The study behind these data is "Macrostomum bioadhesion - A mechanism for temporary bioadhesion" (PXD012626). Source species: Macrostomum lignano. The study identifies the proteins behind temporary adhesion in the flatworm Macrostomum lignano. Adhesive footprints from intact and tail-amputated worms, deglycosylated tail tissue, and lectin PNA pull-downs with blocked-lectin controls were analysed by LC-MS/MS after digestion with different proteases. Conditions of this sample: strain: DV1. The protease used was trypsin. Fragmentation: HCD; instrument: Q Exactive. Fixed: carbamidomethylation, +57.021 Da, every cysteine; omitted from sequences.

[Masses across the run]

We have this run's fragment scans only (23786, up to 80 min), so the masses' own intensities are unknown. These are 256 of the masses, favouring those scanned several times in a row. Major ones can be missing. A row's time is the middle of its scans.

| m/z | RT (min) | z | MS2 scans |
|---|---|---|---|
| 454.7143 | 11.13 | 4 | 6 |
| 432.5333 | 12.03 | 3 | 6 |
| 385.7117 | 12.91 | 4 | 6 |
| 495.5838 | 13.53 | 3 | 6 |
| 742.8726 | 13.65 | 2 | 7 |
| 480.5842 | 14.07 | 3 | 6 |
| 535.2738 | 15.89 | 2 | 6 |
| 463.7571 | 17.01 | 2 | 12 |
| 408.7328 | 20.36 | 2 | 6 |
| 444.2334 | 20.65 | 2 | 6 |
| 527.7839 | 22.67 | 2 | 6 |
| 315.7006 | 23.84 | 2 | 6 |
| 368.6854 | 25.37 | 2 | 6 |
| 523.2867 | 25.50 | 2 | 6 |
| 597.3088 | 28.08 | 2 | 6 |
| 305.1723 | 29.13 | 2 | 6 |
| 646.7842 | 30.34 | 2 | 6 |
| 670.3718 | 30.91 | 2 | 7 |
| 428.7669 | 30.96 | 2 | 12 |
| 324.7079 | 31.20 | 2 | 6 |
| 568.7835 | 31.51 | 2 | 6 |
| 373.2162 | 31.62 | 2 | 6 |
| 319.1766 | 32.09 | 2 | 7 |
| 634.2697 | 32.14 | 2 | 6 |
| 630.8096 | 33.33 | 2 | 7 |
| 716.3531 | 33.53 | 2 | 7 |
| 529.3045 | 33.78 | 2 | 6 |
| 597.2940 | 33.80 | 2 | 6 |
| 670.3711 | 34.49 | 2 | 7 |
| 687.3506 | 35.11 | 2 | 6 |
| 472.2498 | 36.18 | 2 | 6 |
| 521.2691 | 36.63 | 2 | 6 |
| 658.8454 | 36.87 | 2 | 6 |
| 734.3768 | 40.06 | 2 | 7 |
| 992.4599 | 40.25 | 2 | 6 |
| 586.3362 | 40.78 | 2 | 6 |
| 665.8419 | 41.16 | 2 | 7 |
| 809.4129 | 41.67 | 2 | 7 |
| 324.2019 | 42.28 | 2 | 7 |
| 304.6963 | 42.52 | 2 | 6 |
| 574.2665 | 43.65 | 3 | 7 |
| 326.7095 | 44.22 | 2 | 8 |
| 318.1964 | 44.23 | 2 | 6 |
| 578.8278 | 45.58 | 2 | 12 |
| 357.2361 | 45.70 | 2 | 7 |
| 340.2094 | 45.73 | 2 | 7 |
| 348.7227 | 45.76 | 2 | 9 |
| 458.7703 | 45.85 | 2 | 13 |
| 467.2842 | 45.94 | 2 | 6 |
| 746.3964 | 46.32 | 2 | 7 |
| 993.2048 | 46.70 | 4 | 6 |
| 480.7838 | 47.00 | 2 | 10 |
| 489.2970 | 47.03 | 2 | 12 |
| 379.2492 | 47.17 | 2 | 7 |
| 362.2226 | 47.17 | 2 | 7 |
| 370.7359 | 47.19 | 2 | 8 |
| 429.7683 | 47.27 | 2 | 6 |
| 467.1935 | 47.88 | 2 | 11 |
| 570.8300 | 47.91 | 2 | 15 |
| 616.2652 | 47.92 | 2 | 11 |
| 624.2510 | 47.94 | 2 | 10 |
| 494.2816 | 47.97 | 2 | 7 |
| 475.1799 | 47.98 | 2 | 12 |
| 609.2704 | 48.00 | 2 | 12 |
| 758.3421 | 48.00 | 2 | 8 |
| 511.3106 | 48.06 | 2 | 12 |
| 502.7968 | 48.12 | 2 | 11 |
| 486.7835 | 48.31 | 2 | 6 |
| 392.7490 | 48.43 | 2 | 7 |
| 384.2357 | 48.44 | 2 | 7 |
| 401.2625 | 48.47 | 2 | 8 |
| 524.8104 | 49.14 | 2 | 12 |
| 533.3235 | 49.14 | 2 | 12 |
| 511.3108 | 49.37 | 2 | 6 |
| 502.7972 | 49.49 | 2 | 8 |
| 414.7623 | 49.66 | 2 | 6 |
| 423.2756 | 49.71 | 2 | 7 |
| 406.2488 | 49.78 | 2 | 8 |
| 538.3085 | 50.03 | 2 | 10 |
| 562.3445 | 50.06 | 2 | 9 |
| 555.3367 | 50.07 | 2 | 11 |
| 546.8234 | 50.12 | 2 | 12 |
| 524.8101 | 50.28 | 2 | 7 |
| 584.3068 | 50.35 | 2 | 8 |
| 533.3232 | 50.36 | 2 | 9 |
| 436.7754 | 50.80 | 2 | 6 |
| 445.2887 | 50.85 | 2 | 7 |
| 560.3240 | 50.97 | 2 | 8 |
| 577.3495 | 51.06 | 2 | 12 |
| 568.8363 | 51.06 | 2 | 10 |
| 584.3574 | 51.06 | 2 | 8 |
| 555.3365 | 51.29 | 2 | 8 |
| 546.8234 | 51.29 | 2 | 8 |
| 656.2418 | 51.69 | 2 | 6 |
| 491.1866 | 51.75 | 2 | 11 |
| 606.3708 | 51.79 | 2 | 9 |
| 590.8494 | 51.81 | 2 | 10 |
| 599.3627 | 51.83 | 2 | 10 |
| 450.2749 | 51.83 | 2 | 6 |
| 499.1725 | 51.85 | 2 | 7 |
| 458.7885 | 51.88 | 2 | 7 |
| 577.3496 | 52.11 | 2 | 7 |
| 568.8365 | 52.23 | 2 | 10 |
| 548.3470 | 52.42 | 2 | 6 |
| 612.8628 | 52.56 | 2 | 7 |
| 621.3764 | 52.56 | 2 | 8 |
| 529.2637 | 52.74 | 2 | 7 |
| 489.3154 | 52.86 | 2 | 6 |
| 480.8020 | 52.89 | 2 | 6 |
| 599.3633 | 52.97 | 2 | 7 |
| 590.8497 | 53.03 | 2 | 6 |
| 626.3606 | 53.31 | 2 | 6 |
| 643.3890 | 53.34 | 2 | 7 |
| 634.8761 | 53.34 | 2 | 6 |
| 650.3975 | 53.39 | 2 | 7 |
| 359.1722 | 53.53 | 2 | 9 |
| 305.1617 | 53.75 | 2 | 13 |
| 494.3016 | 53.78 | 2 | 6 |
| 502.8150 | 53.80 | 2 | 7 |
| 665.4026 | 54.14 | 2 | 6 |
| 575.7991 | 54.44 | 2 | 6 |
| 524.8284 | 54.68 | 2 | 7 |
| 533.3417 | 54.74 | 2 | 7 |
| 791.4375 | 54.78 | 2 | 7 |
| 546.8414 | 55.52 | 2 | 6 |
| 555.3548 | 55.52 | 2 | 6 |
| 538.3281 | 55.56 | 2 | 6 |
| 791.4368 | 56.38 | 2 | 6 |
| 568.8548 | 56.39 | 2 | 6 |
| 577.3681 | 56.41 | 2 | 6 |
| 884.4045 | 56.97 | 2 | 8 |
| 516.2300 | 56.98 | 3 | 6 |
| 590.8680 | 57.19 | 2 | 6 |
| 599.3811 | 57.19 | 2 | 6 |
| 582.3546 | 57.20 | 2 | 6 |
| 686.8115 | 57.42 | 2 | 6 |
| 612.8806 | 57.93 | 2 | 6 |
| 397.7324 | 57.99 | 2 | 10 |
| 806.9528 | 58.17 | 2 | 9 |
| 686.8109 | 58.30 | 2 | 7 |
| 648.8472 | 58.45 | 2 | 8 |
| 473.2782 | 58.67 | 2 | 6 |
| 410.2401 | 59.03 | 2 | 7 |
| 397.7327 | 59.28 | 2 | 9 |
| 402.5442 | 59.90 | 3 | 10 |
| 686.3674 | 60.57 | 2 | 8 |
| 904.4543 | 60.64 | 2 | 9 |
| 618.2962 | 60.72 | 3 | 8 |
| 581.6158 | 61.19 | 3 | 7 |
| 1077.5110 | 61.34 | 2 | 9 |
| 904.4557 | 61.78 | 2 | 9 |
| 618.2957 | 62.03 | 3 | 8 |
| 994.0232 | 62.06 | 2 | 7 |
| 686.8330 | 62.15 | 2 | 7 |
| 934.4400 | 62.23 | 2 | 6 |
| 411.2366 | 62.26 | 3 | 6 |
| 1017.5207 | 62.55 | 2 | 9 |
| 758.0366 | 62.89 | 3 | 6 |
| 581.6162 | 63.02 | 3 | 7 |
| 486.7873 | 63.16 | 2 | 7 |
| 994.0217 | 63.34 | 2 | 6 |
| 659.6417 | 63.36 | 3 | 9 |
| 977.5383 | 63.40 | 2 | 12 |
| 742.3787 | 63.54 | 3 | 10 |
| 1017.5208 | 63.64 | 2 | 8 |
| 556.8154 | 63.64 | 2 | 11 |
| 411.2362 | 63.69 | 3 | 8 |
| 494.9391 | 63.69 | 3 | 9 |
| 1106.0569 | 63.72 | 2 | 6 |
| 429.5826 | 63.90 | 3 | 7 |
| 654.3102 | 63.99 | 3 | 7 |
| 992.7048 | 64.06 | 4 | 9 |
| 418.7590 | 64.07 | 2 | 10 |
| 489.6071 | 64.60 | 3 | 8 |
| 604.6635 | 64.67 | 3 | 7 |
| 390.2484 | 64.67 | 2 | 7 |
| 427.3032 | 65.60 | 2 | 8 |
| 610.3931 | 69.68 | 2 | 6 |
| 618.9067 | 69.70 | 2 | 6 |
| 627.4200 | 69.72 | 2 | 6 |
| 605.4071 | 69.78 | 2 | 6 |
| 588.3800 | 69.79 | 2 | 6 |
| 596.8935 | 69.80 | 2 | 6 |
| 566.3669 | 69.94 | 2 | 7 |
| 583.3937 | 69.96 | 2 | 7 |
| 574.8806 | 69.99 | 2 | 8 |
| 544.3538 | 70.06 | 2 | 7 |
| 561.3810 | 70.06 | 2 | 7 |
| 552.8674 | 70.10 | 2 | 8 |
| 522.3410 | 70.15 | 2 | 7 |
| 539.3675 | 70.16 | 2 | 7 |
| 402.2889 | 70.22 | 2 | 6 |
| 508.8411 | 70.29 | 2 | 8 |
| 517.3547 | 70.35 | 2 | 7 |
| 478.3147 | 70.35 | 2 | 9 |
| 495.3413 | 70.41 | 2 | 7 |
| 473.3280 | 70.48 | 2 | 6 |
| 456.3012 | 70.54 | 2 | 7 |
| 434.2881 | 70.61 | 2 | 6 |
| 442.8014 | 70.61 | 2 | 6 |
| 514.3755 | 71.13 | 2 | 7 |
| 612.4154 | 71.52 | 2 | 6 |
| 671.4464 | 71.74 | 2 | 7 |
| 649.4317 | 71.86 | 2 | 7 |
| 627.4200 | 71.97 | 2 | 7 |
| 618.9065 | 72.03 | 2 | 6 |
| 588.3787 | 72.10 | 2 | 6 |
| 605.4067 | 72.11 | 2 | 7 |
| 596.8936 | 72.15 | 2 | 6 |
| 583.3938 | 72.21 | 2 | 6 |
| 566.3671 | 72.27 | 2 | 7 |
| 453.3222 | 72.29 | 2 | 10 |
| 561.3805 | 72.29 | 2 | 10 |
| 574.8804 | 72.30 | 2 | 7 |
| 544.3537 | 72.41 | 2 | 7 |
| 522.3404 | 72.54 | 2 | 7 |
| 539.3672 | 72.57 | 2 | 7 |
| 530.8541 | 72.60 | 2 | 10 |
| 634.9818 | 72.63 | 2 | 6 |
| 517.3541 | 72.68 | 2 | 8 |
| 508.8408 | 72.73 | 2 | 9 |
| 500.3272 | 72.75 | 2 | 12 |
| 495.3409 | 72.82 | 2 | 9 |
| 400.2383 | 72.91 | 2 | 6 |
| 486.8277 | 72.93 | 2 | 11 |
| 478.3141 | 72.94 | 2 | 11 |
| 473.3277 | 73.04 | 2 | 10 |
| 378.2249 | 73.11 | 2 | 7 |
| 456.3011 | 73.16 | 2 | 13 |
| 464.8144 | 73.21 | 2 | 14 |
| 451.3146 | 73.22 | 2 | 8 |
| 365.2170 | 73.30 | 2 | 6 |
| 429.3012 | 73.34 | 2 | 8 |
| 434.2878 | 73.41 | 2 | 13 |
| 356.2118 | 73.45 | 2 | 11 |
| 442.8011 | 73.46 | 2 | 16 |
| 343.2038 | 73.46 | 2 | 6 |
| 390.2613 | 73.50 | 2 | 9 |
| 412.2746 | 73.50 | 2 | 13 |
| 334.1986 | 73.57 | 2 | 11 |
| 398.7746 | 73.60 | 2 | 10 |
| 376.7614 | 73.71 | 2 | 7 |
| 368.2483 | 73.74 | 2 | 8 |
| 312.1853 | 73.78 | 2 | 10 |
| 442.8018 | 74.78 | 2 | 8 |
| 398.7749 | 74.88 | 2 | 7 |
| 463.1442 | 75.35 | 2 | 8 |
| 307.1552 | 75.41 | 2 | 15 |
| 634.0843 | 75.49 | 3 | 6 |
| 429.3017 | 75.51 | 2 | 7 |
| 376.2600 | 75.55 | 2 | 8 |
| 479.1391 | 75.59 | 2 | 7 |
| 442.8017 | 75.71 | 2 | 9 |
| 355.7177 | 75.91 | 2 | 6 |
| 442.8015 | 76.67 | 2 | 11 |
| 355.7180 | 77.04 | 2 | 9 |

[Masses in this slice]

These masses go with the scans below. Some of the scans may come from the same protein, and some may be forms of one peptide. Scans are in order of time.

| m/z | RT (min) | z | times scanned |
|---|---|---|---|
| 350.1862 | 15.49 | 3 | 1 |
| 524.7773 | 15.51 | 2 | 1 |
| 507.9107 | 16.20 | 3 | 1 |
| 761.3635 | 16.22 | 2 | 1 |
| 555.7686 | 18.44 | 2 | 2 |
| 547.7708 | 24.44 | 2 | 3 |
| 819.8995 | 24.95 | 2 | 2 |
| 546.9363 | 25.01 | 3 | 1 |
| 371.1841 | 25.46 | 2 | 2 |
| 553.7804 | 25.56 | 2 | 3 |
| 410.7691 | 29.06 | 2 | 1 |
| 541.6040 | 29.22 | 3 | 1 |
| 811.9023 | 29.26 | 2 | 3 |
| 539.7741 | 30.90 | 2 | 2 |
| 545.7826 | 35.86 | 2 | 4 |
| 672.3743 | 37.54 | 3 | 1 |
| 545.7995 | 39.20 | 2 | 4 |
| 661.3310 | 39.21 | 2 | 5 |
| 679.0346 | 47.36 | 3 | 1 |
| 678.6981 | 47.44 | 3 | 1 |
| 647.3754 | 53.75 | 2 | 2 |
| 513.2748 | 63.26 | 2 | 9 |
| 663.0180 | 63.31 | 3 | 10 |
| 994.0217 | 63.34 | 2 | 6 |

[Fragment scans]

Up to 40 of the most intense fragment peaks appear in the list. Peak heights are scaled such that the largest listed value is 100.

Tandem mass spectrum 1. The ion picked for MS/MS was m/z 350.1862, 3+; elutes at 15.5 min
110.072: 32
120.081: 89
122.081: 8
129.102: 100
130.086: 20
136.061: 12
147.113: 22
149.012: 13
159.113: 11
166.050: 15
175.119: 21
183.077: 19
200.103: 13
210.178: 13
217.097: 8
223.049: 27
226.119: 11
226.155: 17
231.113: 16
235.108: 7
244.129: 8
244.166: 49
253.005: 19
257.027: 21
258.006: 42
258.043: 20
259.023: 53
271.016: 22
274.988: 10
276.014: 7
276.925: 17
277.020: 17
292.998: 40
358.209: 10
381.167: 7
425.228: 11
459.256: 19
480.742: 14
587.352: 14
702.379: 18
Leading candidate: AQFDKTNPK - secure, 99%
From: VWFD domain-containing protein (A0A1I8JE62)
Fragment matches: imm(F) (120.081); y_1-H2O (129.102); y_1-NH3 (130.086); y_1 (147.113); b_2-NH3 (183.077); b_2 (200.103); y_2-H2O (226.155); y_2 (244.166); y_3 (358.209); y_7 2+ (425.228); y_4 (459.256); y_8-NH3 2+ (480.742); y_5 (587.352); y_6 (702.379)

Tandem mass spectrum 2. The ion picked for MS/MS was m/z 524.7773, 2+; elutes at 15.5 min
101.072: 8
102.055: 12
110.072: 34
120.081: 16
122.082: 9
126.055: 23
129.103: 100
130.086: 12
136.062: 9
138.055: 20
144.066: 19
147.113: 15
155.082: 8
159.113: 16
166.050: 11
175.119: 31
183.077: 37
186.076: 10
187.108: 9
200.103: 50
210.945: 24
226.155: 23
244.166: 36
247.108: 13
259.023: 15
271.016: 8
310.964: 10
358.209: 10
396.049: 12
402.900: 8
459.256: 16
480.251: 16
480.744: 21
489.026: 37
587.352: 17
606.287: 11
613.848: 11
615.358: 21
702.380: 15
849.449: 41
Same neutral mass as scan 1, at another charge and at about the same time. Recurring here: scan 1's b_2, y_1, y_2, y_3, y_4, y_5 and y_6.
Leading candidate: AQFDKTNPK - secure, 99%
From: VWFD domain-containing protein (A0A1I8JE62)
Fragment matches: imm(Q) (101.072); imm(F) (120.081); y_1-H2O (129.103); y_1-NH3 (130.086); y_1 (147.113); b_2-NH3 (183.077); b_2 (200.103); y_2-H2O (226.155); y_2 (244.166); y_3 (358.209); y_4 (459.256); y_8-H2O 2+ (480.251); y_8-NH3 2+ (480.744); y_5 (587.352); y_6 (702.380); y_7 (849.449)

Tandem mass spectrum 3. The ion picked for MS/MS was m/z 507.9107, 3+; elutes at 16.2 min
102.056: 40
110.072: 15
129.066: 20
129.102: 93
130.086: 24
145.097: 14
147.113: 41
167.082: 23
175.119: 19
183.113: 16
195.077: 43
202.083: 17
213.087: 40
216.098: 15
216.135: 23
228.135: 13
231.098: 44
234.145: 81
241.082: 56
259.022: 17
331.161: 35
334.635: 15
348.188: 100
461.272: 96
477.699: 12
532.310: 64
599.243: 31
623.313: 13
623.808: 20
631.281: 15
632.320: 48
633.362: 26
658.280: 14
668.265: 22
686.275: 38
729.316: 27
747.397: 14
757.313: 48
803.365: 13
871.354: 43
Leading candidate: EESDRSANTAINSK - secure, 99%
From: VWFD domain-containing protein (A0A1I8JE62)
Fragment matches: a_1 (102.056); y_1-H2O (129.102); y_1-NH3 (130.086); y_1 (147.113); internal NS (202.083); internal NT (216.098); y_2-H2O (216.135); internal IN (228.135); a_2 (231.098); y_2 (234.145); b_2-H2O (241.082); y_3-NH3 (331.161); y_3 (348.188); y_4 (461.272); y_5 (532.310); b_5-H2O (599.243); y_12-H2O 2+ (623.313); y_12-NH3 2+ (623.808); y_12 2+ (632.320); y_6 (633.362); b_6-H2O (686.275); y_7 (747.397); b_7-H2O (757.313); b_8-H2O (871.354)

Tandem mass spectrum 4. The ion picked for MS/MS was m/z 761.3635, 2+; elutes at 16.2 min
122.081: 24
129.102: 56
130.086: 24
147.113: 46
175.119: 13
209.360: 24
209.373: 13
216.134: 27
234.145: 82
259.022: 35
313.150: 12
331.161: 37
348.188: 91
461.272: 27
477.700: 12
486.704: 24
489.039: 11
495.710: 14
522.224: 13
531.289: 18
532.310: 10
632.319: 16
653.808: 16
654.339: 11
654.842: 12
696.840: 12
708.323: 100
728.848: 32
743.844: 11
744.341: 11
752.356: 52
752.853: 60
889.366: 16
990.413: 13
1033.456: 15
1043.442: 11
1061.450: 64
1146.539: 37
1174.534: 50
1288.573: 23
Same neutral mass as scan 3, at another charge and at about the same time. The peaks in common include scan 3's y_1, y_2, y_3, y_4, y_5 and y_12 2+.
Leading candidate: EESDRSANTAINSK - secure, 99%
From: VWFD domain-containing protein (A0A1I8JE62)
Fragment matches: y_1-H2O (129.102); y_1-NH3 (130.086); y_1 (147.113); y_2-H2O (216.134); y_2 (234.145); y_3-NH3 (331.161); y_3 (348.188); y_4 (461.272); b_9-H2O 2+ (486.704); b_9 2+ (495.710); b_10-H2O 2+ (522.224); y_10 2+ (531.289); y_5 (532.310); y_12 2+ (632.319); y_13 2+ (696.840); p-H2O 2+ (752.356); p-NH3 2+ (752.853); b_8 (889.366); b_9 (990.413); a_10 (1033.456); b_10-H2O (1043.442); b_10 (1061.450); a_11 (1146.539); b_11 (1174.534); b_12 (1288.573)

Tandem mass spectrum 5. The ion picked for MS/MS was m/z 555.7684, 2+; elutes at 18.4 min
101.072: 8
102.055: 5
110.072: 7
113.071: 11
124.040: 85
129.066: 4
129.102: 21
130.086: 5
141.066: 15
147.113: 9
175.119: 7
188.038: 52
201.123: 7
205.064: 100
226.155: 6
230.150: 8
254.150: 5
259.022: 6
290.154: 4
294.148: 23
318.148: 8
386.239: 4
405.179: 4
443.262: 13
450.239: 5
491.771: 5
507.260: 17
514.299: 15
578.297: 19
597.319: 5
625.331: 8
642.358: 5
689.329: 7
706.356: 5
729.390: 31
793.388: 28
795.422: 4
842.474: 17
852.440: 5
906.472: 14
Leading candidate: GM[Oxidation]ISQAGGVM[Oxidation]K - secure, 99%
From: VWFD domain-containing protein (A0A1I8JE62)
Fragment matches: imm(Q) (101.072); internal AG (129.066); y_1-H2O (129.102); y_1-NH3 (130.086); b_2-CH4SO (141.066); y_1 (147.113); internal IS (201.123); b_2 (205.064); y_2-CH4SO (230.150); b_3-CH4SO (254.150); a_3 (290.154); y_2 (294.148); b_3 (318.148); y_4-CH4SO (386.239); b_4 (405.179); y_5-CH4SO (443.262); y_4 (450.239); y_5 (507.260); y_6-CH4SO (514.299); y_6 (578.297); y_7-CH4SO (642.358); y_7-NH3 (689.329); y_7 (706.356); y_8-CH4SO (729.390); y_8 (793.388); y_9-CH4SO (842.474); y_9 (906.472)

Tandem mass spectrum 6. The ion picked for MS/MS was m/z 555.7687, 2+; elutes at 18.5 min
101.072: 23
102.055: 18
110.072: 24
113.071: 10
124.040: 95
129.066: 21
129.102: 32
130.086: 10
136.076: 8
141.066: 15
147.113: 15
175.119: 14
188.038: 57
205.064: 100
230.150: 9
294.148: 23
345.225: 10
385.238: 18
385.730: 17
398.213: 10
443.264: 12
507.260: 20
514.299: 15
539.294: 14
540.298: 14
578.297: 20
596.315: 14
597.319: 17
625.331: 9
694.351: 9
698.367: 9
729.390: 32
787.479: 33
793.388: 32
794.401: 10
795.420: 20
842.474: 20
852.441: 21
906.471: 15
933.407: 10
Same precursor as scan 5 and at about the same time. Recurring here: that scan's b_2, y_1, y_2, y_5, y_6, y_8 and y_9.
Leading candidate: GM[Oxidation]ISQAGGVM[Oxidation]K - secure, 99%
From: VWFD domain-containing protein (A0A1I8JE62)
Fragment matches: imm(Q) (101.072); y_1-H2O (129.102); y_1-NH3 (130.086); b_2-CH4SO (141.066); y_1 (147.113); b_2 (205.064); y_2-CH4SO (230.150); y_2 (294.148); y_5-CH4SO (443.264); y_5 (507.260); y_6-CH4SO (514.299); y_6 (578.297); y_8-CH4SO (729.390); y_8 (793.388); y_9-CH4SO (842.474); y_9 (906.471)

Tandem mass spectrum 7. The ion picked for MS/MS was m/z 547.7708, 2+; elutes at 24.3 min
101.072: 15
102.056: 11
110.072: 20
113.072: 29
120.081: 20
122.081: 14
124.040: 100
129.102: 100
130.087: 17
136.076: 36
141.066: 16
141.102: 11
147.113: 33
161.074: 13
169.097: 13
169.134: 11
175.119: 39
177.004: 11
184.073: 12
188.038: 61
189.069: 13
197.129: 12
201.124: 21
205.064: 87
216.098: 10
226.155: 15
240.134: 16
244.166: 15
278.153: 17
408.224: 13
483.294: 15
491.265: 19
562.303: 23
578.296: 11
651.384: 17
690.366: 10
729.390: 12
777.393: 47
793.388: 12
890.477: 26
Against scan 5, this peptide measures about 16.00 Da lighter. Shared peaks include scan 5's b_2 and y_1. Moved by the same mass: that scan's y_2 to 278.153, y_5 to 491.265, y_6 to 562.303, y_7 to 690.366, y_8 to 777.393.
Leading candidate: GM[Oxidation]ISQAGGVMK - secure, 99%
From: VWFD domain-containing protein (A0A1I8JE62)
Fragment matches: imm(Q) (101.072); y_1-H2O (129.102); y_1-NH3 (130.087); b_2-CH4SO (141.066); y_1 (147.113); b_2 (205.064); y_2 (278.153); y_5 (491.265); y_6 (562.303); y_7 (690.366); y_8 (777.393); y_9 (890.477)

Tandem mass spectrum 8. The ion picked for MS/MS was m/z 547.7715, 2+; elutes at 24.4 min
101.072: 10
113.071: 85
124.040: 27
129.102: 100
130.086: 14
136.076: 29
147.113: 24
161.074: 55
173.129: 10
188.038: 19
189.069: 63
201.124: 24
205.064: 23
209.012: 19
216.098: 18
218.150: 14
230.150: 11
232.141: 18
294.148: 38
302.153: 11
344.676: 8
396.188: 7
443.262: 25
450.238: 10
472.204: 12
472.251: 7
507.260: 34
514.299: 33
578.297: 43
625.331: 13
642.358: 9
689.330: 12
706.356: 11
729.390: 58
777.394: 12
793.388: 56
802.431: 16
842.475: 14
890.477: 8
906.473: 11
Relative to scan 5, the neutral mass is about 15.99 Da lighter. Recurring here: scan 5's y_1, y_2, y_4, y_5, y_6, y_7, y_8 and y_9. Moved by the same mass: that scan's b_2 to 189.069, b_3 to 302.153.
Leading candidate: GMISQAGGVM[Oxidation]K - secure, 99%
From: VWFD domain-containing protein (A0A1I8JE62)
Fragment matches: imm(Q) (101.072); y_1-H2O (129.102); y_1-NH3 (130.086); y_1 (147.113); a_2 (161.074); b_2 (189.069); y_2-CH4SO (230.150); y_2 (294.148); b_3 (302.153); y_5-CH4SO (443.262); y_4 (450.238); y_5 (507.260); y_6-CH4SO (514.299); y_6 (578.297); y_7-CH4SO (642.358); y_7-NH3 (689.330); y_7 (706.356); y_8-CH4SO (729.390); y_8 (793.388); y_9-CH4SO (842.475); y_9 (906.473)

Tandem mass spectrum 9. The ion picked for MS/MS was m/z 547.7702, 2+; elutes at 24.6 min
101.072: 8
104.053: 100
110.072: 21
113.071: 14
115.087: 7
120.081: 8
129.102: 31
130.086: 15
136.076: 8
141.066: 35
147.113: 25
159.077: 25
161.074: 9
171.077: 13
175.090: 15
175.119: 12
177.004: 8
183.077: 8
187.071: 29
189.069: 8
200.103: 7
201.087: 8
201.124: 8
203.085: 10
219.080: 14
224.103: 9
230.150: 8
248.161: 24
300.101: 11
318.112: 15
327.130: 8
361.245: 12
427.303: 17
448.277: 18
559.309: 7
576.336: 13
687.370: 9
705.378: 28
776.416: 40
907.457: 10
Leading candidate: ADMAEQSLTK at M+1 - probable, 90%
Fragment matches: imm(Q) (101.072); imm(M) (104.053); y_1-H2O (129.102); y_1-NH3 (130.086); y_1 (147.113); a_2 (159.077); internal MA-CO (175.090); internal AE-H2O (183.077); b_2 (187.071); internal AE (201.087); internal SL (201.124); internal MA (203.085); y_2-H2O (230.150); y_2 (248.161); b_3-H2O (300.101); b_3 (318.112); y_3 (361.245); y_4 (448.277); y_5-NH3 (559.309); y_5 (576.336); y_6-H2O (687.370); y_6 (705.378); y_7 (776.416); y_8 (907.457)

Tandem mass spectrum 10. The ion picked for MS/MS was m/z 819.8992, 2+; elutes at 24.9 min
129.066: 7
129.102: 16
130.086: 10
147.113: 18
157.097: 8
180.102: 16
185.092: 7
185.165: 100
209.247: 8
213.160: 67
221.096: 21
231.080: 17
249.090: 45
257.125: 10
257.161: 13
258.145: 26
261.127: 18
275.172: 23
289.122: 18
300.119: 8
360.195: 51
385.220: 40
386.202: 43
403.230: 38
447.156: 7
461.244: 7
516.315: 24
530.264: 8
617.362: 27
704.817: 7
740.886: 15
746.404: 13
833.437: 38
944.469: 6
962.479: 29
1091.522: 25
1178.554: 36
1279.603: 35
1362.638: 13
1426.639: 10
Leading candidate: VIM[Oxidation]TSEESETIQQK - secure, 99%
From: VWFD domain-containing protein (A0A1I8JE62)
Fragment matches: y_1-H2O (129.102); y_1-NH3 (130.086); y_1 (147.113); a_2 (185.165); b_2 (213.160); internal M[Oxidation]T-CO (221.096); internal M[Oxidation]T-H2O (231.080); internal M[Oxidation]T (249.090); internal QQ (257.125); y_2-H2O (257.161); y_2-NH3 (258.145); internal IM[Oxidation] (261.127); y_2 (275.172); b_3 (360.195); y_3-H2O (385.220); y_3-NH3 (386.202); y_3 (403.230); b_4 (461.244); y_4 (516.315); b_5-H2O (530.264); y_5 (617.362); y_12-H2O 2+ (704.817); y_6 (746.404); y_7 (833.437); y_8-H2O (944.469); y_8 (962.479); y_9 (1091.522); y_10 (1178.554); y_11 (1279.603); y_12-CH4SO (1362.638); y_12 (1426.639)

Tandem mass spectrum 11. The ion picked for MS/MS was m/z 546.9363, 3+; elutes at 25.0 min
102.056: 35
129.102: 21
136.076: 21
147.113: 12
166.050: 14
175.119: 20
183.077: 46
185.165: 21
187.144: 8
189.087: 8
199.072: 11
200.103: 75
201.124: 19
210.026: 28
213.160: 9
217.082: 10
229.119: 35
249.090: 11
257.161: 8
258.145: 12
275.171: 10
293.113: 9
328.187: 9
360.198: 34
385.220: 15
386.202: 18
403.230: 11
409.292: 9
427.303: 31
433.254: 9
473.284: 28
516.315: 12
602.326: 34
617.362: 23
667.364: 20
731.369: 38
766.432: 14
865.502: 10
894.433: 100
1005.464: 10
The same neutral mass as scan 10, in a different charge state and at about the same time. Recurring here: scan 10's b_2, b_3, y_1, y_2, y_3, y_4 and y_5.
Leading candidate: VIM[Oxidation]TSEESETIQQK - secure, 99%
From: VWFD domain-containing protein (A0A1I8JE62)
Fragment matches: imm(E) (102.056); y_1-H2O (129.102); y_1 (147.113); a_2 (185.165); b_2 (213.160); y_2-H2O (257.161); y_2-NH3 (258.145); y_2 (275.171); b_3 (360.198); y_3-H2O (385.220); y_3-NH3 (386.202); y_3 (403.230); y_4 (516.315); y_5 (617.362)

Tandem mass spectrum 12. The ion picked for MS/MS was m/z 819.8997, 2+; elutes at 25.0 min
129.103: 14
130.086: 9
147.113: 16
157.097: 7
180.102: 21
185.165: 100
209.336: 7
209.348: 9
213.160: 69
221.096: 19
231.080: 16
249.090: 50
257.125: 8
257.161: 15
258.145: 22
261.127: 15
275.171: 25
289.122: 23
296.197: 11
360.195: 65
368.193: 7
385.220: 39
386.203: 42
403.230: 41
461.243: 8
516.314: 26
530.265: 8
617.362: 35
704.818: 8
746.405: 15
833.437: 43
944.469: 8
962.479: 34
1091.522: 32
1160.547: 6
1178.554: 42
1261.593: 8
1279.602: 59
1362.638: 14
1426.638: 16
Same precursor as scan 10 and at about the same time. Shared peaks include that scan's y_5, y_6, y_7, y_8, y_9, y_10, y_11 and y_12.
Leading candidate: VIM[Oxidation]TSEESETIQQK - secure, 99%
From: VWFD domain-containing protein (A0A1I8JE62)
Fragment matches: y_1-H2O (129.103); y_1-NH3 (130.086); y_1 (147.113); a_2 (185.165); b_2 (213.160); internal M[Oxidation]T-CO (221.096); internal M[Oxidation]T-H2O (231.080); internal M[Oxidation]T (249.090); internal QQ (257.125); y_2-H2O (257.161); y_2-NH3 (258.145); internal IM[Oxidation] (261.127); y_2 (275.171); b_3-CH4SO (296.197); b_3 (360.195); y_3-H2O (385.220); y_3-NH3 (386.203); y_3 (403.230); b_4 (461.243); y_4 (516.314); b_5-H2O (530.265); y_5 (617.362); y_12-H2O 2+ (704.818); y_6 (746.405); y_7 (833.437); y_8-H2O (944.469); y_8 (962.479); y_9 (1091.522); y_10-H2O (1160.547); y_10 (1178.554); y_11-H2O (1261.593); y_11 (1279.602); y_12-CH4SO (1362.638); y_12 (1426.638)

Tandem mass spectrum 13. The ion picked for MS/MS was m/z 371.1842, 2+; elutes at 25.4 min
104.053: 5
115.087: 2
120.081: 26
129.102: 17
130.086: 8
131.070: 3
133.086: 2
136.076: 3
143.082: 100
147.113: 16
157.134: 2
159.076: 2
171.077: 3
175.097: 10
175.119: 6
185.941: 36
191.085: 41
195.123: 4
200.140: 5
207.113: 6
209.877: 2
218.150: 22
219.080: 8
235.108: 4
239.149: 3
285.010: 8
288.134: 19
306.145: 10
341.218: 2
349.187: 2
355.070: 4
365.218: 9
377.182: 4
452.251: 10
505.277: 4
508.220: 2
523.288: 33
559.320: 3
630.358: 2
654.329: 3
Leading candidate: SMASFAK - secure, 99%
From: VWFD domain-containing protein (A0A1I8JE62)
Fragment matches: imm(M) (104.053); imm(F) (120.081); y_1-H2O (129.102); y_1-NH3 (130.086); y_1 (147.113); internal AS (159.076); a_2 (191.085); y_2-H2O (200.140); internal SF-CO (207.113); y_2 (218.150); b_2 (219.080); internal SF (235.108); internal ASF-H2O (288.134); internal ASF (306.145); y_3 (365.218); internal ASFA (377.182); y_4 (452.251); y_5-H2O (505.277); y_5 (523.288); y_6 (654.329)

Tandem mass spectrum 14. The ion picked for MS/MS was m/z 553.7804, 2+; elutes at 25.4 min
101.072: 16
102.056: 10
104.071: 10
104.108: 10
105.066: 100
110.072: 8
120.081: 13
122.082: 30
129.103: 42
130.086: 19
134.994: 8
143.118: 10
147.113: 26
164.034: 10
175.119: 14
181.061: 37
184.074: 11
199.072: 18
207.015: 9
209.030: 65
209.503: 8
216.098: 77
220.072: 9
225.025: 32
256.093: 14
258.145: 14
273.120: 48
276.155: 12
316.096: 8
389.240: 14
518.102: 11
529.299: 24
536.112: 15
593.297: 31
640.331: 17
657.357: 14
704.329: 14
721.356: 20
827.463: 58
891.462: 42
Leading candidate: SQGLQGM[Oxidation]LEK - secure, 99%
From: VWFD domain-containing protein (A0A1I8JE62)
Fragment matches: imm(Q) (101.072); imm(E) (102.056); y_1-H2O (129.103); y_1-NH3 (130.086); y_1 (147.113); b_2-NH3 (199.072); b_2 (216.098); b_3-NH3 (256.093); y_2-H2O (258.145); b_3 (273.120); y_2 (276.155); y_3 (389.240); y_5-CH4SO (529.299); y_5 (593.297); y_6-CH4SO (657.357); y_6-NH3 (704.329); y_6 (721.356); y_8-CH4SO (827.463); y_8 (891.462)

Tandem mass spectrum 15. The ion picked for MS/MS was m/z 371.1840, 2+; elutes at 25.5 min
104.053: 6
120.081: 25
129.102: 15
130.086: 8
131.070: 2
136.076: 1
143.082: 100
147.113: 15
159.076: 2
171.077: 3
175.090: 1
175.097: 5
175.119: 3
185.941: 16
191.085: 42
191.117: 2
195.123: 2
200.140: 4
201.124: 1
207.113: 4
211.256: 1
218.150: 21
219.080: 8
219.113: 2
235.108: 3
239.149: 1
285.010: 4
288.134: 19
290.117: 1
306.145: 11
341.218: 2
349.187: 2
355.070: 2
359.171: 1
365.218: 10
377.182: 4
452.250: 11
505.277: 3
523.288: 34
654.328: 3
Same precursor as scan 13 and at about the same time. Shared peaks include scan 13's b_2, y_1, y_2, y_3, y_4, y_5 and y_6.
Leading candidate: SMASFAK - secure, 99%
From: VWFD domain-containing protein (A0A1I8JE62)
Fragment matches: imm(M) (104.053); imm(F) (120.081); y_1-H2O (129.102); y_1-NH3 (130.086); y_1 (147.113); internal AS (159.076); a_2 (191.085); internal FA-CO (191.117); y_2-H2O (200.140); y_2-NH3 (201.124); internal SF-CO (207.113); y_2 (218.150); b_2 (219.080); internal FA (219.113); internal SF (235.108); internal ASF-H2O (288.134); b_3 (290.117); internal ASF (306.145); y_3 (365.218); internal ASFA (377.182); y_4 (452.250); y_5-H2O (505.277); y_5 (523.288); y_6 (654.328)

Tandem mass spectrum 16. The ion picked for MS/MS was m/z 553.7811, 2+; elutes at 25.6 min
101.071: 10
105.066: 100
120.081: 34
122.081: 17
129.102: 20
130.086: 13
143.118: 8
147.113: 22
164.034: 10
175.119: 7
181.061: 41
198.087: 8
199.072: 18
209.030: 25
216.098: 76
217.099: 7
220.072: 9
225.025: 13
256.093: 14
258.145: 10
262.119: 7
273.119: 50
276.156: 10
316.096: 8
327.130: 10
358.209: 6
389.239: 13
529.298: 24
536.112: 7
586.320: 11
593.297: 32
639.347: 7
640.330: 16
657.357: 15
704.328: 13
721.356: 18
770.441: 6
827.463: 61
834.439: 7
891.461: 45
Same precursor as scan 14 and at about the same time. The peaks in common include scan 14's b_2, b_3, y_1, y_2, y_3, y_5, y_6 and y_8.
Leading candidate: SQGLQGM[Oxidation]LEK - secure, 99%
From: VWFD domain-containing protein (A0A1I8JE62)
Fragment matches: imm(Q) (101.071); y_1-H2O (129.102); y_1-NH3 (130.086); y_1 (147.113); b_2-H2O (198.087); b_2-NH3 (199.072); b_2 (216.098); b_2 M+1 (217.099); b_3-NH3 (256.093); y_2-H2O (258.145); b_3 (273.119); y_2 (276.156); y_3 (389.239); y_5-CH4SO (529.298); y_5 (593.297); y_6-CH4SO (657.357); y_6-NH3 (704.328); y_6 (721.356); y_7-CH4SO (770.441); y_8-CH4SO (827.463); y_7 (834.439); y_8 (891.461)

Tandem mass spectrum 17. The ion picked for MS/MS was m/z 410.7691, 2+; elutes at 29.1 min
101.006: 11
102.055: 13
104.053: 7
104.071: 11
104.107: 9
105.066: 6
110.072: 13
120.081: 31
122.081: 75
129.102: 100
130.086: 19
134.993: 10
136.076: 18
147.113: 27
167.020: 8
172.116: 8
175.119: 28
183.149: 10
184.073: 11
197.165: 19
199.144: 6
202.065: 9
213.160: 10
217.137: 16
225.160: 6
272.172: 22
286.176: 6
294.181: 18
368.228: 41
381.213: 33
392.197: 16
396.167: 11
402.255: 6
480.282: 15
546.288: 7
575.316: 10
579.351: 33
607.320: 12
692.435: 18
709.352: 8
Leading candidate: KIVVSFK - secure, 99%
From: VWFD domain-containing protein (A0A1I8JE62)
Fragment matches: imm(F) (120.081); y_1-H2O (129.102); y_1-NH3 (130.086); y_1 (147.113); b_2-NH3 (225.160); internal VVS (286.176); y_2 (294.181); y_3 (381.213); p-NH3 2+ (402.255); y_4 (480.282); y_5 (579.351); y_6 (692.435)

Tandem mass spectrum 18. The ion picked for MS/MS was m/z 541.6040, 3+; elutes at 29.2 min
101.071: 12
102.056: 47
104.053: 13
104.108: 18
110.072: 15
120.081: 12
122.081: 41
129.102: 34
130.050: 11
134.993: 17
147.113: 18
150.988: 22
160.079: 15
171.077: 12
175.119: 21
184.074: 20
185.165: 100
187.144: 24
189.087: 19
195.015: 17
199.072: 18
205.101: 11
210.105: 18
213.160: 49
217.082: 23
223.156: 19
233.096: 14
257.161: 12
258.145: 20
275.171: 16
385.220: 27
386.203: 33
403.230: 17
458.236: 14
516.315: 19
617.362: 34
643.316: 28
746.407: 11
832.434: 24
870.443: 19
Against scan 10, the neutral mass is about 15.99 Da lighter. Shared peaks include that scan's b_2, y_1, y_2, y_3, y_4, y_5 and y_6.
Leading candidate: VIMTSEESETIQQK - secure, 99%
From: VWFD domain-containing protein (A0A1I8JE62)
Fragment matches: imm(Q) (101.071); imm(E) (102.056); imm(M) (104.053); y_1-H2O (129.102); y_1 (147.113); a_2 (185.165); b_2 (213.160); y_2-H2O (257.161); y_2-NH3 (258.145); y_2 (275.171); y_3-H2O (385.220); y_3-NH3 (386.203); y_3 (403.230); y_4 (516.315); y_5 (617.362); b_6-H2O (643.316); y_6 (746.407)

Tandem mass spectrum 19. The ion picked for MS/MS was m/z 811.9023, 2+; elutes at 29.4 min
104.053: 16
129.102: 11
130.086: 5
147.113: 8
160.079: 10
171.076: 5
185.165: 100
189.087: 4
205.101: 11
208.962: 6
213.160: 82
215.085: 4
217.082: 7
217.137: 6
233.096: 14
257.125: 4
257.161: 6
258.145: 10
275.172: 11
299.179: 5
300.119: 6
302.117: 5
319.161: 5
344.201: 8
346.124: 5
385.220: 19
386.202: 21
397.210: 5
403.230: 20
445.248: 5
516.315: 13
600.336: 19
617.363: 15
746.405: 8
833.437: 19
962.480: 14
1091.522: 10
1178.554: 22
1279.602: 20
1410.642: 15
Same neutral mass as scan 18, in a different charge state and at about the same time. The peaks in common include that scan's b_2, y_1, y_2, y_3, y_4, y_5 and y_6.
Leading candidate: VIMTSEESETIQQK - secure, 99%
From: VWFD domain-containing protein (A0A1I8JE62)
Fragment matches: imm(M) (104.053); y_1-H2O (129.102); y_1-NH3 (130.086); y_1 (147.113); internal TS-H2O (171.076); a_2 (185.165); internal TS (189.087); internal MT-CO (205.101); b_2 (213.160); internal MT-H2O (215.085); internal SE (217.082); internal MT (233.096); internal QQ (257.125); y_2-H2O (257.161); y_2-NH3 (258.145); y_2 (275.172); b_3 (344.201); internal SEE (346.124); y_3-H2O (385.220); y_3-NH3 (386.202); y_3 (403.230); b_4 (445.248); y_4 (516.315); y_5-NH3 (600.336); y_5 (617.363); y_6 (746.405); y_7 (833.437); y_8 (962.480); y_9 (1091.522); y_10 (1178.554); y_11 (1279.602); y_12 (1410.642)

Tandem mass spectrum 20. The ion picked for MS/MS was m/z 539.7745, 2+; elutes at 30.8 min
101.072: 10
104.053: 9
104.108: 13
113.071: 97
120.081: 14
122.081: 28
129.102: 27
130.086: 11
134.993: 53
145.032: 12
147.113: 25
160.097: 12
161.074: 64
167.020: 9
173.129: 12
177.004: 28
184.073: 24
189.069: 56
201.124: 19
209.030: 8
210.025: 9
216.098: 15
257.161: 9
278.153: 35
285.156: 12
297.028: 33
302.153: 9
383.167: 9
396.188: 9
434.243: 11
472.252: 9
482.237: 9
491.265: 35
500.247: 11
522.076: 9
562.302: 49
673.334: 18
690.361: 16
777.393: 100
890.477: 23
Compared with scan 7, this peptide measures about 15.99 Da lighter. Recurring here: that scan's y_1, y_2, y_5, y_6, y_7, y_8 and y_9. Moved by the same mass: scan 7's b_2 to 189.069.
Leading candidate: GMISQAGGVMK - secure, 99%
From: VWFD domain-containing protein (A0A1I8JE62)
Fragment matches: imm(Q) (101.072); imm(M) (104.053); y_1-H2O (129.102); y_1-NH3 (130.086); y_1 (147.113); a_2 (161.074); internal IS-CO (173.129); b_2 (189.069); internal IS (201.124); internal SQ (216.098); y_2 (278.153); internal AGGV (285.156); b_3 (302.153); y_4 (434.243); y_5 (491.265); y_6 (562.302); y_7-NH3 (673.334); y_7 (690.361); y_8 (777.393); y_9 (890.477)

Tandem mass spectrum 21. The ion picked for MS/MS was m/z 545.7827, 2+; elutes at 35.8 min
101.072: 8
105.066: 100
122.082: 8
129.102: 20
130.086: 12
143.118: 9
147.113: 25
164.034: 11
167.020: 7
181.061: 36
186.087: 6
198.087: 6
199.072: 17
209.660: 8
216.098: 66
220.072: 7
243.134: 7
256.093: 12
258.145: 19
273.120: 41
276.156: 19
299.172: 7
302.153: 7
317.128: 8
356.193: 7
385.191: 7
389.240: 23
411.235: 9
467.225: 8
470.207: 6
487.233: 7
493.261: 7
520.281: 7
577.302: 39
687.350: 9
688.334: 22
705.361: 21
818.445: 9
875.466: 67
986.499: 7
Against scan 14, the neutral mass is about 16.00 Da lighter. Shared peaks include scan 14's b_2, b_3, y_1, y_2 and y_3. Shifted by that mass: that scan's y_5 to 577.302, y_6 to 705.361, y_8 to 875.466.
Leading candidate: SQGLQGMLEK - secure, 99%
From: VWFD domain-containing protein (A0A1I8JE62)
Fragment matches: imm(Q) (101.072); y_1-H2O (129.102); y_1-NH3 (130.086); y_1 (147.113); internal QG (186.087); b_2-H2O (198.087); b_2-NH3 (199.072); b_2 (216.098); internal LE (243.134); b_3-NH3 (256.093); y_2-H2O (258.145); b_3 (273.120); y_2 (276.156); internal QGL (299.172); internal GML (302.153); internal QGM (317.128); internal GLQG (356.193); y_3 (389.240); y_9-H2O 2+ (493.261); y_4 (520.281); y_5 (577.302); y_6-H2O (687.350); y_6-NH3 (688.334); y_6 (705.361); y_7 (818.445); y_8 (875.466); y_9-NH3 (986.499)

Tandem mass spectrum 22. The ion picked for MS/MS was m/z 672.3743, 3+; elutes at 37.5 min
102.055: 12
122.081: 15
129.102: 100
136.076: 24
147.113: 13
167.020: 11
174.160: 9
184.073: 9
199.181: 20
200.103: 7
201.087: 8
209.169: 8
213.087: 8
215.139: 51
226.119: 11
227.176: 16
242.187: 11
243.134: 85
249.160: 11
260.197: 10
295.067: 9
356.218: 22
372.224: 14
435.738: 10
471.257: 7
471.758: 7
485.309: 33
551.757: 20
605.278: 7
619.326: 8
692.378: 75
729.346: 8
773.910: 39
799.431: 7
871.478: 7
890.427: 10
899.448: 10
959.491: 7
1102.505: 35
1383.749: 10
Leading candidate: LEIIYPEDDSKKVPQIK - probable, 90%
From: VWFD domain-containing protein (A0A1I8JE62)
Fragment matches: imm(E) (102.055); y_1-H2O (129.102); imm(Y) (136.076); y_1 (147.113); internal II-CO (199.181); a_2 (215.139); internal PQ (226.119); internal II (227.176); y_2-H2O (242.187); b_2 (243.134); y_2 (260.197); b_3 (356.218); y_4 (485.309); y_12 2+ (692.378); y_13 2+ (773.910); y_12 (1383.749)

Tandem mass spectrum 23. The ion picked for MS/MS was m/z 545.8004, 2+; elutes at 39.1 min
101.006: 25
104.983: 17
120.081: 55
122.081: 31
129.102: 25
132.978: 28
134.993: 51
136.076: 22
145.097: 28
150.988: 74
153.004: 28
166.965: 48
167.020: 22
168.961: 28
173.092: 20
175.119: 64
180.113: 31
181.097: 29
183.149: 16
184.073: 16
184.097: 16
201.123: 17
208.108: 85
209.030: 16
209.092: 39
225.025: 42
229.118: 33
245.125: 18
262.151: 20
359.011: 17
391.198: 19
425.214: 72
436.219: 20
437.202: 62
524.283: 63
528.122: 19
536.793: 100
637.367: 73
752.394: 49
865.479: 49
Leading candidate: QPLDLVYSR - secure, 99%
From: VWFD domain-containing protein (A0A1I8JE62)
Fragment matches: imm(Y) (136.076); y_1 (175.119); internal LD-CO (201.123); b_2-H2O (208.108); b_2-NH3 (209.092); internal LD (229.118); y_2-NH3 (245.125); y_2 (262.151); y_3 (425.214); b_4-H2O (436.219); b_4-NH3 (437.202); y_4 (524.283); p-H2O 2+ (536.793); y_5 (637.367); y_6 (752.394); y_7 (865.479)

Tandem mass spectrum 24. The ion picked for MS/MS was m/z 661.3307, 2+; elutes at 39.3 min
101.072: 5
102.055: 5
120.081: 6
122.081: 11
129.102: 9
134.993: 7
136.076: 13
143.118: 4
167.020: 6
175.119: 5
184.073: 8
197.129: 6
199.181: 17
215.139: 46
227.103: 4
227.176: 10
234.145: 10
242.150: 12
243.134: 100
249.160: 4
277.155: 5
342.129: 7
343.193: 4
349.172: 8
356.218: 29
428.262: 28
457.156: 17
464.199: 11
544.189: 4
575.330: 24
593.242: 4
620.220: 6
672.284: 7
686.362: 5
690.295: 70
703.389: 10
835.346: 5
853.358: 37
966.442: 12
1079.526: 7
Compared with scan 22, the neutral mass is about 693.45 Da lighter. The peaks in common include that scan's b_2 and b_3. Shifted by that mass: that scan's y_12 to 690.295 (y_6 here).
Leading candidate: LEIIYPEDDSK - secure, 99%
From: VWFD domain-containing protein (A0A1I8JE62)
Fragment matches: imm(E) (102.055); y_1-H2O (129.102); imm(Y) (136.076); internal II-CO (199.181); a_2 (215.139); internal PE (227.103); internal II (227.176); y_2 (234.145); b_2 (243.134); internal IY-CO (249.160); internal IY (277.155); internal PED (342.129); y_3 (349.172); b_3 (356.218); internal PEDD (457.156); y_4 (464.199); internal PEDDS (544.189); y_5 (593.242); y_6-H2O (672.284); y_6 (690.295); y_7-H2O (835.346); y_7 (853.358); y_8 (966.442); y_9 (1079.526)

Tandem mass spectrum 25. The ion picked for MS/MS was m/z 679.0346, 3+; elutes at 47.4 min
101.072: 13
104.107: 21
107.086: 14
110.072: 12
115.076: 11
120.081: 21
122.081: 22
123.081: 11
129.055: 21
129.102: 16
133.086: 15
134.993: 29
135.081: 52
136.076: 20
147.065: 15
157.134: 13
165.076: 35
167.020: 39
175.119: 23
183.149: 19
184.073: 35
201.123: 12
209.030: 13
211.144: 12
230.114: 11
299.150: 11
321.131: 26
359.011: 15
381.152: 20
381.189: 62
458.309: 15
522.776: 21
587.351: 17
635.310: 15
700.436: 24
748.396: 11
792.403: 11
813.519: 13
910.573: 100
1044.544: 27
Leading candidate: IEHQNLGM[Oxidation]NAPLLEIGLR at M+1 - probable, 90%
From: VWFD domain-containing protein (A0A1I8JE62)
Fragment matches: imm(Q) (101.072); imm(H) (110.072); y_1 (175.119); y_4 (458.309); y_5 (587.351); y_6 (700.436); b_7 (792.403); y_7 (813.519); y_8 (910.573)

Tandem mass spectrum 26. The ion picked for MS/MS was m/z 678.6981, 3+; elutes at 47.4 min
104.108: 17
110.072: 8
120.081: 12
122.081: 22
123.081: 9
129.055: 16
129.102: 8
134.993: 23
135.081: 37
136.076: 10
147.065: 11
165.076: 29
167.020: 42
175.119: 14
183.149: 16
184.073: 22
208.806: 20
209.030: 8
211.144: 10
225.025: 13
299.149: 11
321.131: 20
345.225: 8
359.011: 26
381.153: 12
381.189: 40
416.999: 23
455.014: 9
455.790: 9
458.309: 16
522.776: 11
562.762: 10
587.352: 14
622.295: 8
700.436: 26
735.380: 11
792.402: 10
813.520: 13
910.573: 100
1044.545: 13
Leading candidate: IEHQNLGM[Oxidation]NAPLLEIGLR - secure, 99%
From: VWFD domain-containing protein (A0A1I8JE62)
Fragment matches: imm(H) (110.072); y_1 (175.119); y_3 (345.225); y_8 2+ (455.790); y_4 (458.309); b_10 2+ (562.762); y_5 (587.352); b_5 (622.295); y_6 (700.436); b_6 (735.380); b_7 (792.402); y_7 (813.520); y_8 (910.573)

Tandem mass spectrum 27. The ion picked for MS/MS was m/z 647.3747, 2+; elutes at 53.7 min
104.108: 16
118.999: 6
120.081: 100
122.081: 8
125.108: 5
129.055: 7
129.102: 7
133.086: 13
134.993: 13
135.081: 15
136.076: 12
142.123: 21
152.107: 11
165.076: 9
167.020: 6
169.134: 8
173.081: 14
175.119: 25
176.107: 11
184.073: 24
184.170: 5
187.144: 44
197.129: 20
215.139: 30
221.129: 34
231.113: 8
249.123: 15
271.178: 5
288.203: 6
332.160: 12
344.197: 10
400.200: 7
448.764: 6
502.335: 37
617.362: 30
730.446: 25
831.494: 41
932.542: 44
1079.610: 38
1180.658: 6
Leading candidate: LTFTTLDTIIR - secure, 99%
From: VWFD domain-containing protein (A0A1I8JE62)
Fragment matches: imm(F) (120.081); y_1 (175.119); a_2 (187.144); b_2-H2O (197.129); b_2 (215.139); internal TF-CO (221.129); internal TF-H2O (231.113); internal TF (249.123); y_2-NH3 (271.178); y_2 (288.203); b_3-H2O (344.197); y_4 (502.335); y_5 (617.362); y_6 (730.446); y_7 (831.494); y_8 (932.542); y_9 (1079.610); y_10 (1180.658)

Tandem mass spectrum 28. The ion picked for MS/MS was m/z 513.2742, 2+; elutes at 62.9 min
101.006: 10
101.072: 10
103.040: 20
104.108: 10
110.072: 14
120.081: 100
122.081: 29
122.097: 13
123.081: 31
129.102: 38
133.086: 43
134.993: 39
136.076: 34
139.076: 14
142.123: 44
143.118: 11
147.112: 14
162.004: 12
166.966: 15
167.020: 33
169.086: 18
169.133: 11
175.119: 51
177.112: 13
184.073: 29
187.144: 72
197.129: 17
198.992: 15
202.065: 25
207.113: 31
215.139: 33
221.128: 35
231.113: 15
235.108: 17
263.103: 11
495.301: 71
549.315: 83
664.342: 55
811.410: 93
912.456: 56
Leading candidate: ITFDFNLR - secure, 99%
From: VWFD domain-containing protein (A0A1I8JE62)
Fragment matches: imm(F) (120.081); y_1 (175.119); a_2 (187.144); b_2-H2O (197.129); b_2 (215.139); internal FD-CO (235.108); internal FD (263.103); y_4 (549.315); y_5 (664.342); y_6 (811.410); y_7 (912.456)

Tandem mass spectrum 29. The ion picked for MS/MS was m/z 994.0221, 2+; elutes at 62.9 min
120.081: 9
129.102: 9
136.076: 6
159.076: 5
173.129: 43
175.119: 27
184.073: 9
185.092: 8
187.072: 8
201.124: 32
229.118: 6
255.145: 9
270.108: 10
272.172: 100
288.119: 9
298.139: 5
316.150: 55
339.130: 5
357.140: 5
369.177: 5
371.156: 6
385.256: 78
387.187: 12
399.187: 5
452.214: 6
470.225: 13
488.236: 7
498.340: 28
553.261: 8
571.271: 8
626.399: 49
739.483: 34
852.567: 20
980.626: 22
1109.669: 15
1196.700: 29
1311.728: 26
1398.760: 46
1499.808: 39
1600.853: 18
Leading candidate: SLDATTSDSEQLLQILPR - secure, 99%
From: VWFD domain-containing protein (A0A1I8JE62)
Fragment matches: internal DA-CO (159.076); a_2 (173.129); y_1 (175.119); internal DA (187.072); b_2 (201.124); internal LD (229.118); y_2-NH3 (255.145); internal DAT-H2O (270.108); y_2 (272.172); internal DAT (288.119); b_3-H2O (298.139); b_3 (316.150); b_4-H2O (369.177); y_3 (385.256); b_4 (387.187); b_5-H2O (470.225); b_5 (488.236); y_4 (498.340); b_6-H2O (571.271); y_5 (626.399); y_6 (739.483); y_7 (852.567); y_8 (980.626); y_9 (1109.669); y_10 (1196.700); y_11 (1311.728); y_12 (1398.760); y_13 (1499.808); y_14 (1600.853)

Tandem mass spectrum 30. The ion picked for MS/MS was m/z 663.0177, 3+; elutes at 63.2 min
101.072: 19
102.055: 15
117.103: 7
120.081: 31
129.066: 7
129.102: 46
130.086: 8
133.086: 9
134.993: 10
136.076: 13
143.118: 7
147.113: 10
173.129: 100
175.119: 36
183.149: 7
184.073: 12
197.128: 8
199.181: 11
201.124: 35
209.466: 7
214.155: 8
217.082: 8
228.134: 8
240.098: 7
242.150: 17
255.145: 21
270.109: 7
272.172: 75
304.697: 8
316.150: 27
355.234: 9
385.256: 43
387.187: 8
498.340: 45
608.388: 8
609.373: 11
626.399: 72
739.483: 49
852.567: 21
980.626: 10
Same neutral mass as scan 29, in a different charge state and at about the same time. The peaks in common include that scan's y_1, y_2, y_3, y_4, y_5, y_6, y_7 and y_8.
Leading candidate: SLDATTSDSEQLLQILPR - secure, 99%
From: VWFD domain-containing protein (A0A1I8JE62)
Fragment matches: imm(Q) (101.072); imm(E) (102.055); a_2 (173.129); y_1 (175.119); b_2 (201.124); internal QL-CO (214.155); internal SE (217.082); internal QL (242.150); y_2-NH3 (255.145); y_2 (272.172); b_3 (316.150); internal QLL (355.234); y_3 (385.256); b_4 (387.187); y_4 (498.340); y_5-NH3 (609.373); y_5 (626.399); y_6 (739.483); y_7 (852.567); y_8 (980.626)

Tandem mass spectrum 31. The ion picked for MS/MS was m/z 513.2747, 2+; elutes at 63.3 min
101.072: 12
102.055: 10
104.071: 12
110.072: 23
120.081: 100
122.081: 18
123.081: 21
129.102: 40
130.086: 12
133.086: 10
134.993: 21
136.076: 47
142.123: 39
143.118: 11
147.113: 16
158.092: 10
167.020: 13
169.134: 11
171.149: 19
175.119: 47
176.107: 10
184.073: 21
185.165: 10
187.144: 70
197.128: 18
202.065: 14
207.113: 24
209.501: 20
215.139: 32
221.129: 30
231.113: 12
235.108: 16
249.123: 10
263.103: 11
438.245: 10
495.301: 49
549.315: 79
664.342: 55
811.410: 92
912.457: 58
Same precursor as scan 28 and at about the same time. Recurring here: that scan's b_2, y_1, y_4, y_5, y_6 and y_7.
Leading candidate: ITFDFNLR - secure, 99%
From: VWFD domain-containing protein (A0A1I8JE62)
Fragment matches: imm(F) (120.081); y_1-NH3 (158.092); y_1 (175.119); a_2 (187.144); b_2-H2O (197.128); b_2 (215.139); internal TF-CO (221.129); internal TF-H2O (231.113); internal FD-CO (235.108); internal TF (249.123); internal FD (263.103); y_4 (549.315); y_5 (664.342); y_6 (811.410); y_7 (912.457)

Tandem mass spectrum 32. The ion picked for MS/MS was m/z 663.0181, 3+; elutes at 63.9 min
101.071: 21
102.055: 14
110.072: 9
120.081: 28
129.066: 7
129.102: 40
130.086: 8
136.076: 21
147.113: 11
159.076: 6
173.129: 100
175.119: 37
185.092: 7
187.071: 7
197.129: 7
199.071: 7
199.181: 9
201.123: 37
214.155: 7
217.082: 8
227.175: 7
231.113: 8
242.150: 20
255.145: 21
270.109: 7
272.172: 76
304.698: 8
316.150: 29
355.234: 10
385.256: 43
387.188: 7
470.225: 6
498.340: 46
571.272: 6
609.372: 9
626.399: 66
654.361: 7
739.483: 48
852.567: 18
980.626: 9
The same precursor as scan 30. Recurring here: that scan's y_1, y_2, y_3, y_4, y_5, y_6, y_7 and y_8.
Leading candidate: SLDATTSDSEQLLQILPR - secure, 99%
From: VWFD domain-containing protein (A0A1I8JE62)
Fragment matches: imm(Q) (101.071); imm(E) (102.055); internal DA-CO (159.076); a_2 (173.129); y_1 (175.119); internal DA (187.071); internal SE-H2O (199.071); internal LL-CO (199.181); b_2 (201.123); internal QL-CO (214.155); internal SE (217.082); internal LL (227.175); internal QL (242.150); y_2-NH3 (255.145); y_2 (272.172); b_3 (316.150); internal QLL (355.234); y_3 (385.256); b_4 (387.188); b_5-H2O (470.225); y_4 (498.340); b_6-H2O (571.272); y_5-NH3 (609.372); y_5 (626.399); y_6 (739.483); y_7 (852.567); y_8 (980.626)

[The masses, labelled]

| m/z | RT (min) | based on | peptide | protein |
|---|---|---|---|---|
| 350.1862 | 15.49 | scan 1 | AQFDKTNPK | VWFD domain-containing protein (A0A1I8JE62) |
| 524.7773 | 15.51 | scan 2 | AQFDKTNPK | VWFD domain-containing protein (A0A1I8JE62) |
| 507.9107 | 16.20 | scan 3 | EESDRSANTAINSK | VWFD domain-containing protein (A0A1I8JE62) |
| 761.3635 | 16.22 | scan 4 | EESDRSANTAINSK | VWFD domain-containing protein (A0A1I8JE62) |
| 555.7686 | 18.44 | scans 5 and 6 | GM[Oxidation]ISQAGGVM[Oxidation]K | VWFD domain-containing protein (A0A1I8JE62) |
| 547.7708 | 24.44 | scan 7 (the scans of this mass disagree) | GM[Oxidation]ISQAGGVMK | VWFD domain-containing protein (A0A1I8JE62) |
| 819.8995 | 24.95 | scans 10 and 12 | VIM[Oxidation]TSEESETIQQK | VWFD domain-containing protein (A0A1I8JE62) |
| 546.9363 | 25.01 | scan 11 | VIM[Oxidation]TSEESETIQQK | VWFD domain-containing protein (A0A1I8JE62) |
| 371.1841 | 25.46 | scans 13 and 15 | SMASFAK | VWFD domain-containing protein (A0A1I8JE62) |
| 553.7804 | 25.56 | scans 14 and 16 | SQGLQGM[Oxidation]LEK | VWFD domain-containing protein (A0A1I8JE62) |
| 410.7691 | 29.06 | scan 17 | KIVVSFK | VWFD domain-containing protein (A0A1I8JE62) |
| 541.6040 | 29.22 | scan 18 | VIMTSEESETIQQK | VWFD domain-containing protein (A0A1I8JE62) |
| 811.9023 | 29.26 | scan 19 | VIMTSEESETIQQK | VWFD domain-containing protein (A0A1I8JE62) |
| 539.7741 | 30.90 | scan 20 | GMISQAGGVMK | VWFD domain-containing protein (A0A1I8JE62) |
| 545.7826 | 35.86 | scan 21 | SQGLQGMLEK | VWFD domain-containing protein (A0A1I8JE62) |
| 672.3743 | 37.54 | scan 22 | LEIIYPEDDSKKVPQIK | VWFD domain-containing protein (A0A1I8JE62) |
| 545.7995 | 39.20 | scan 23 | QPLDLVYSR | VWFD domain-containing protein (A0A1I8JE62) |
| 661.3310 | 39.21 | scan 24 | LEIIYPEDDSK | VWFD domain-containing protein (A0A1I8JE62) |
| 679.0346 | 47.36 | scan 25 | IEHQNLGM[Oxidation]NAPLLEIGLR at M+1 | VWFD domain-containing protein (A0A1I8JE62) |
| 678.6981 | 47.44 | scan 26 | IEHQNLGM[Oxidation]NAPLLEIGLR | VWFD domain-containing protein (A0A1I8JE62) |
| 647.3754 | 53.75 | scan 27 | LTFTTLDTIIR | VWFD domain-containing protein (A0A1I8JE62) |
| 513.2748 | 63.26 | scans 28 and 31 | ITFDFNLR | VWFD domain-containing protein (A0A1I8JE62) |
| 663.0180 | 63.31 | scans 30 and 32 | SLDATTSDSEQLLQILPR | VWFD domain-containing protein (A0A1I8JE62) |
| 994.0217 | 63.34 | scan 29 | SLDATTSDSEQLLQILPR | VWFD domain-containing protein (A0A1I8JE62) |

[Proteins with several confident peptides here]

- Scans 1, 2, 3, 4, 5, 6, 7, 8, 10, 11, 12, 13, 14, 15, 16, 17, 18, 19, 20, 21, 22, 23, 24, 25, 26, 27, 28, 29, 30, 31 and 32: 14 peptides of VWFD domain-containing protein (A0A1I8JE62). These scans cover residues 743-751, 788-815, 821-831, 839-856, 899-905, 1002-1017, 1048-1058, 1119-1149, 1155-1168 and 1184-1191 of its 2081 residues.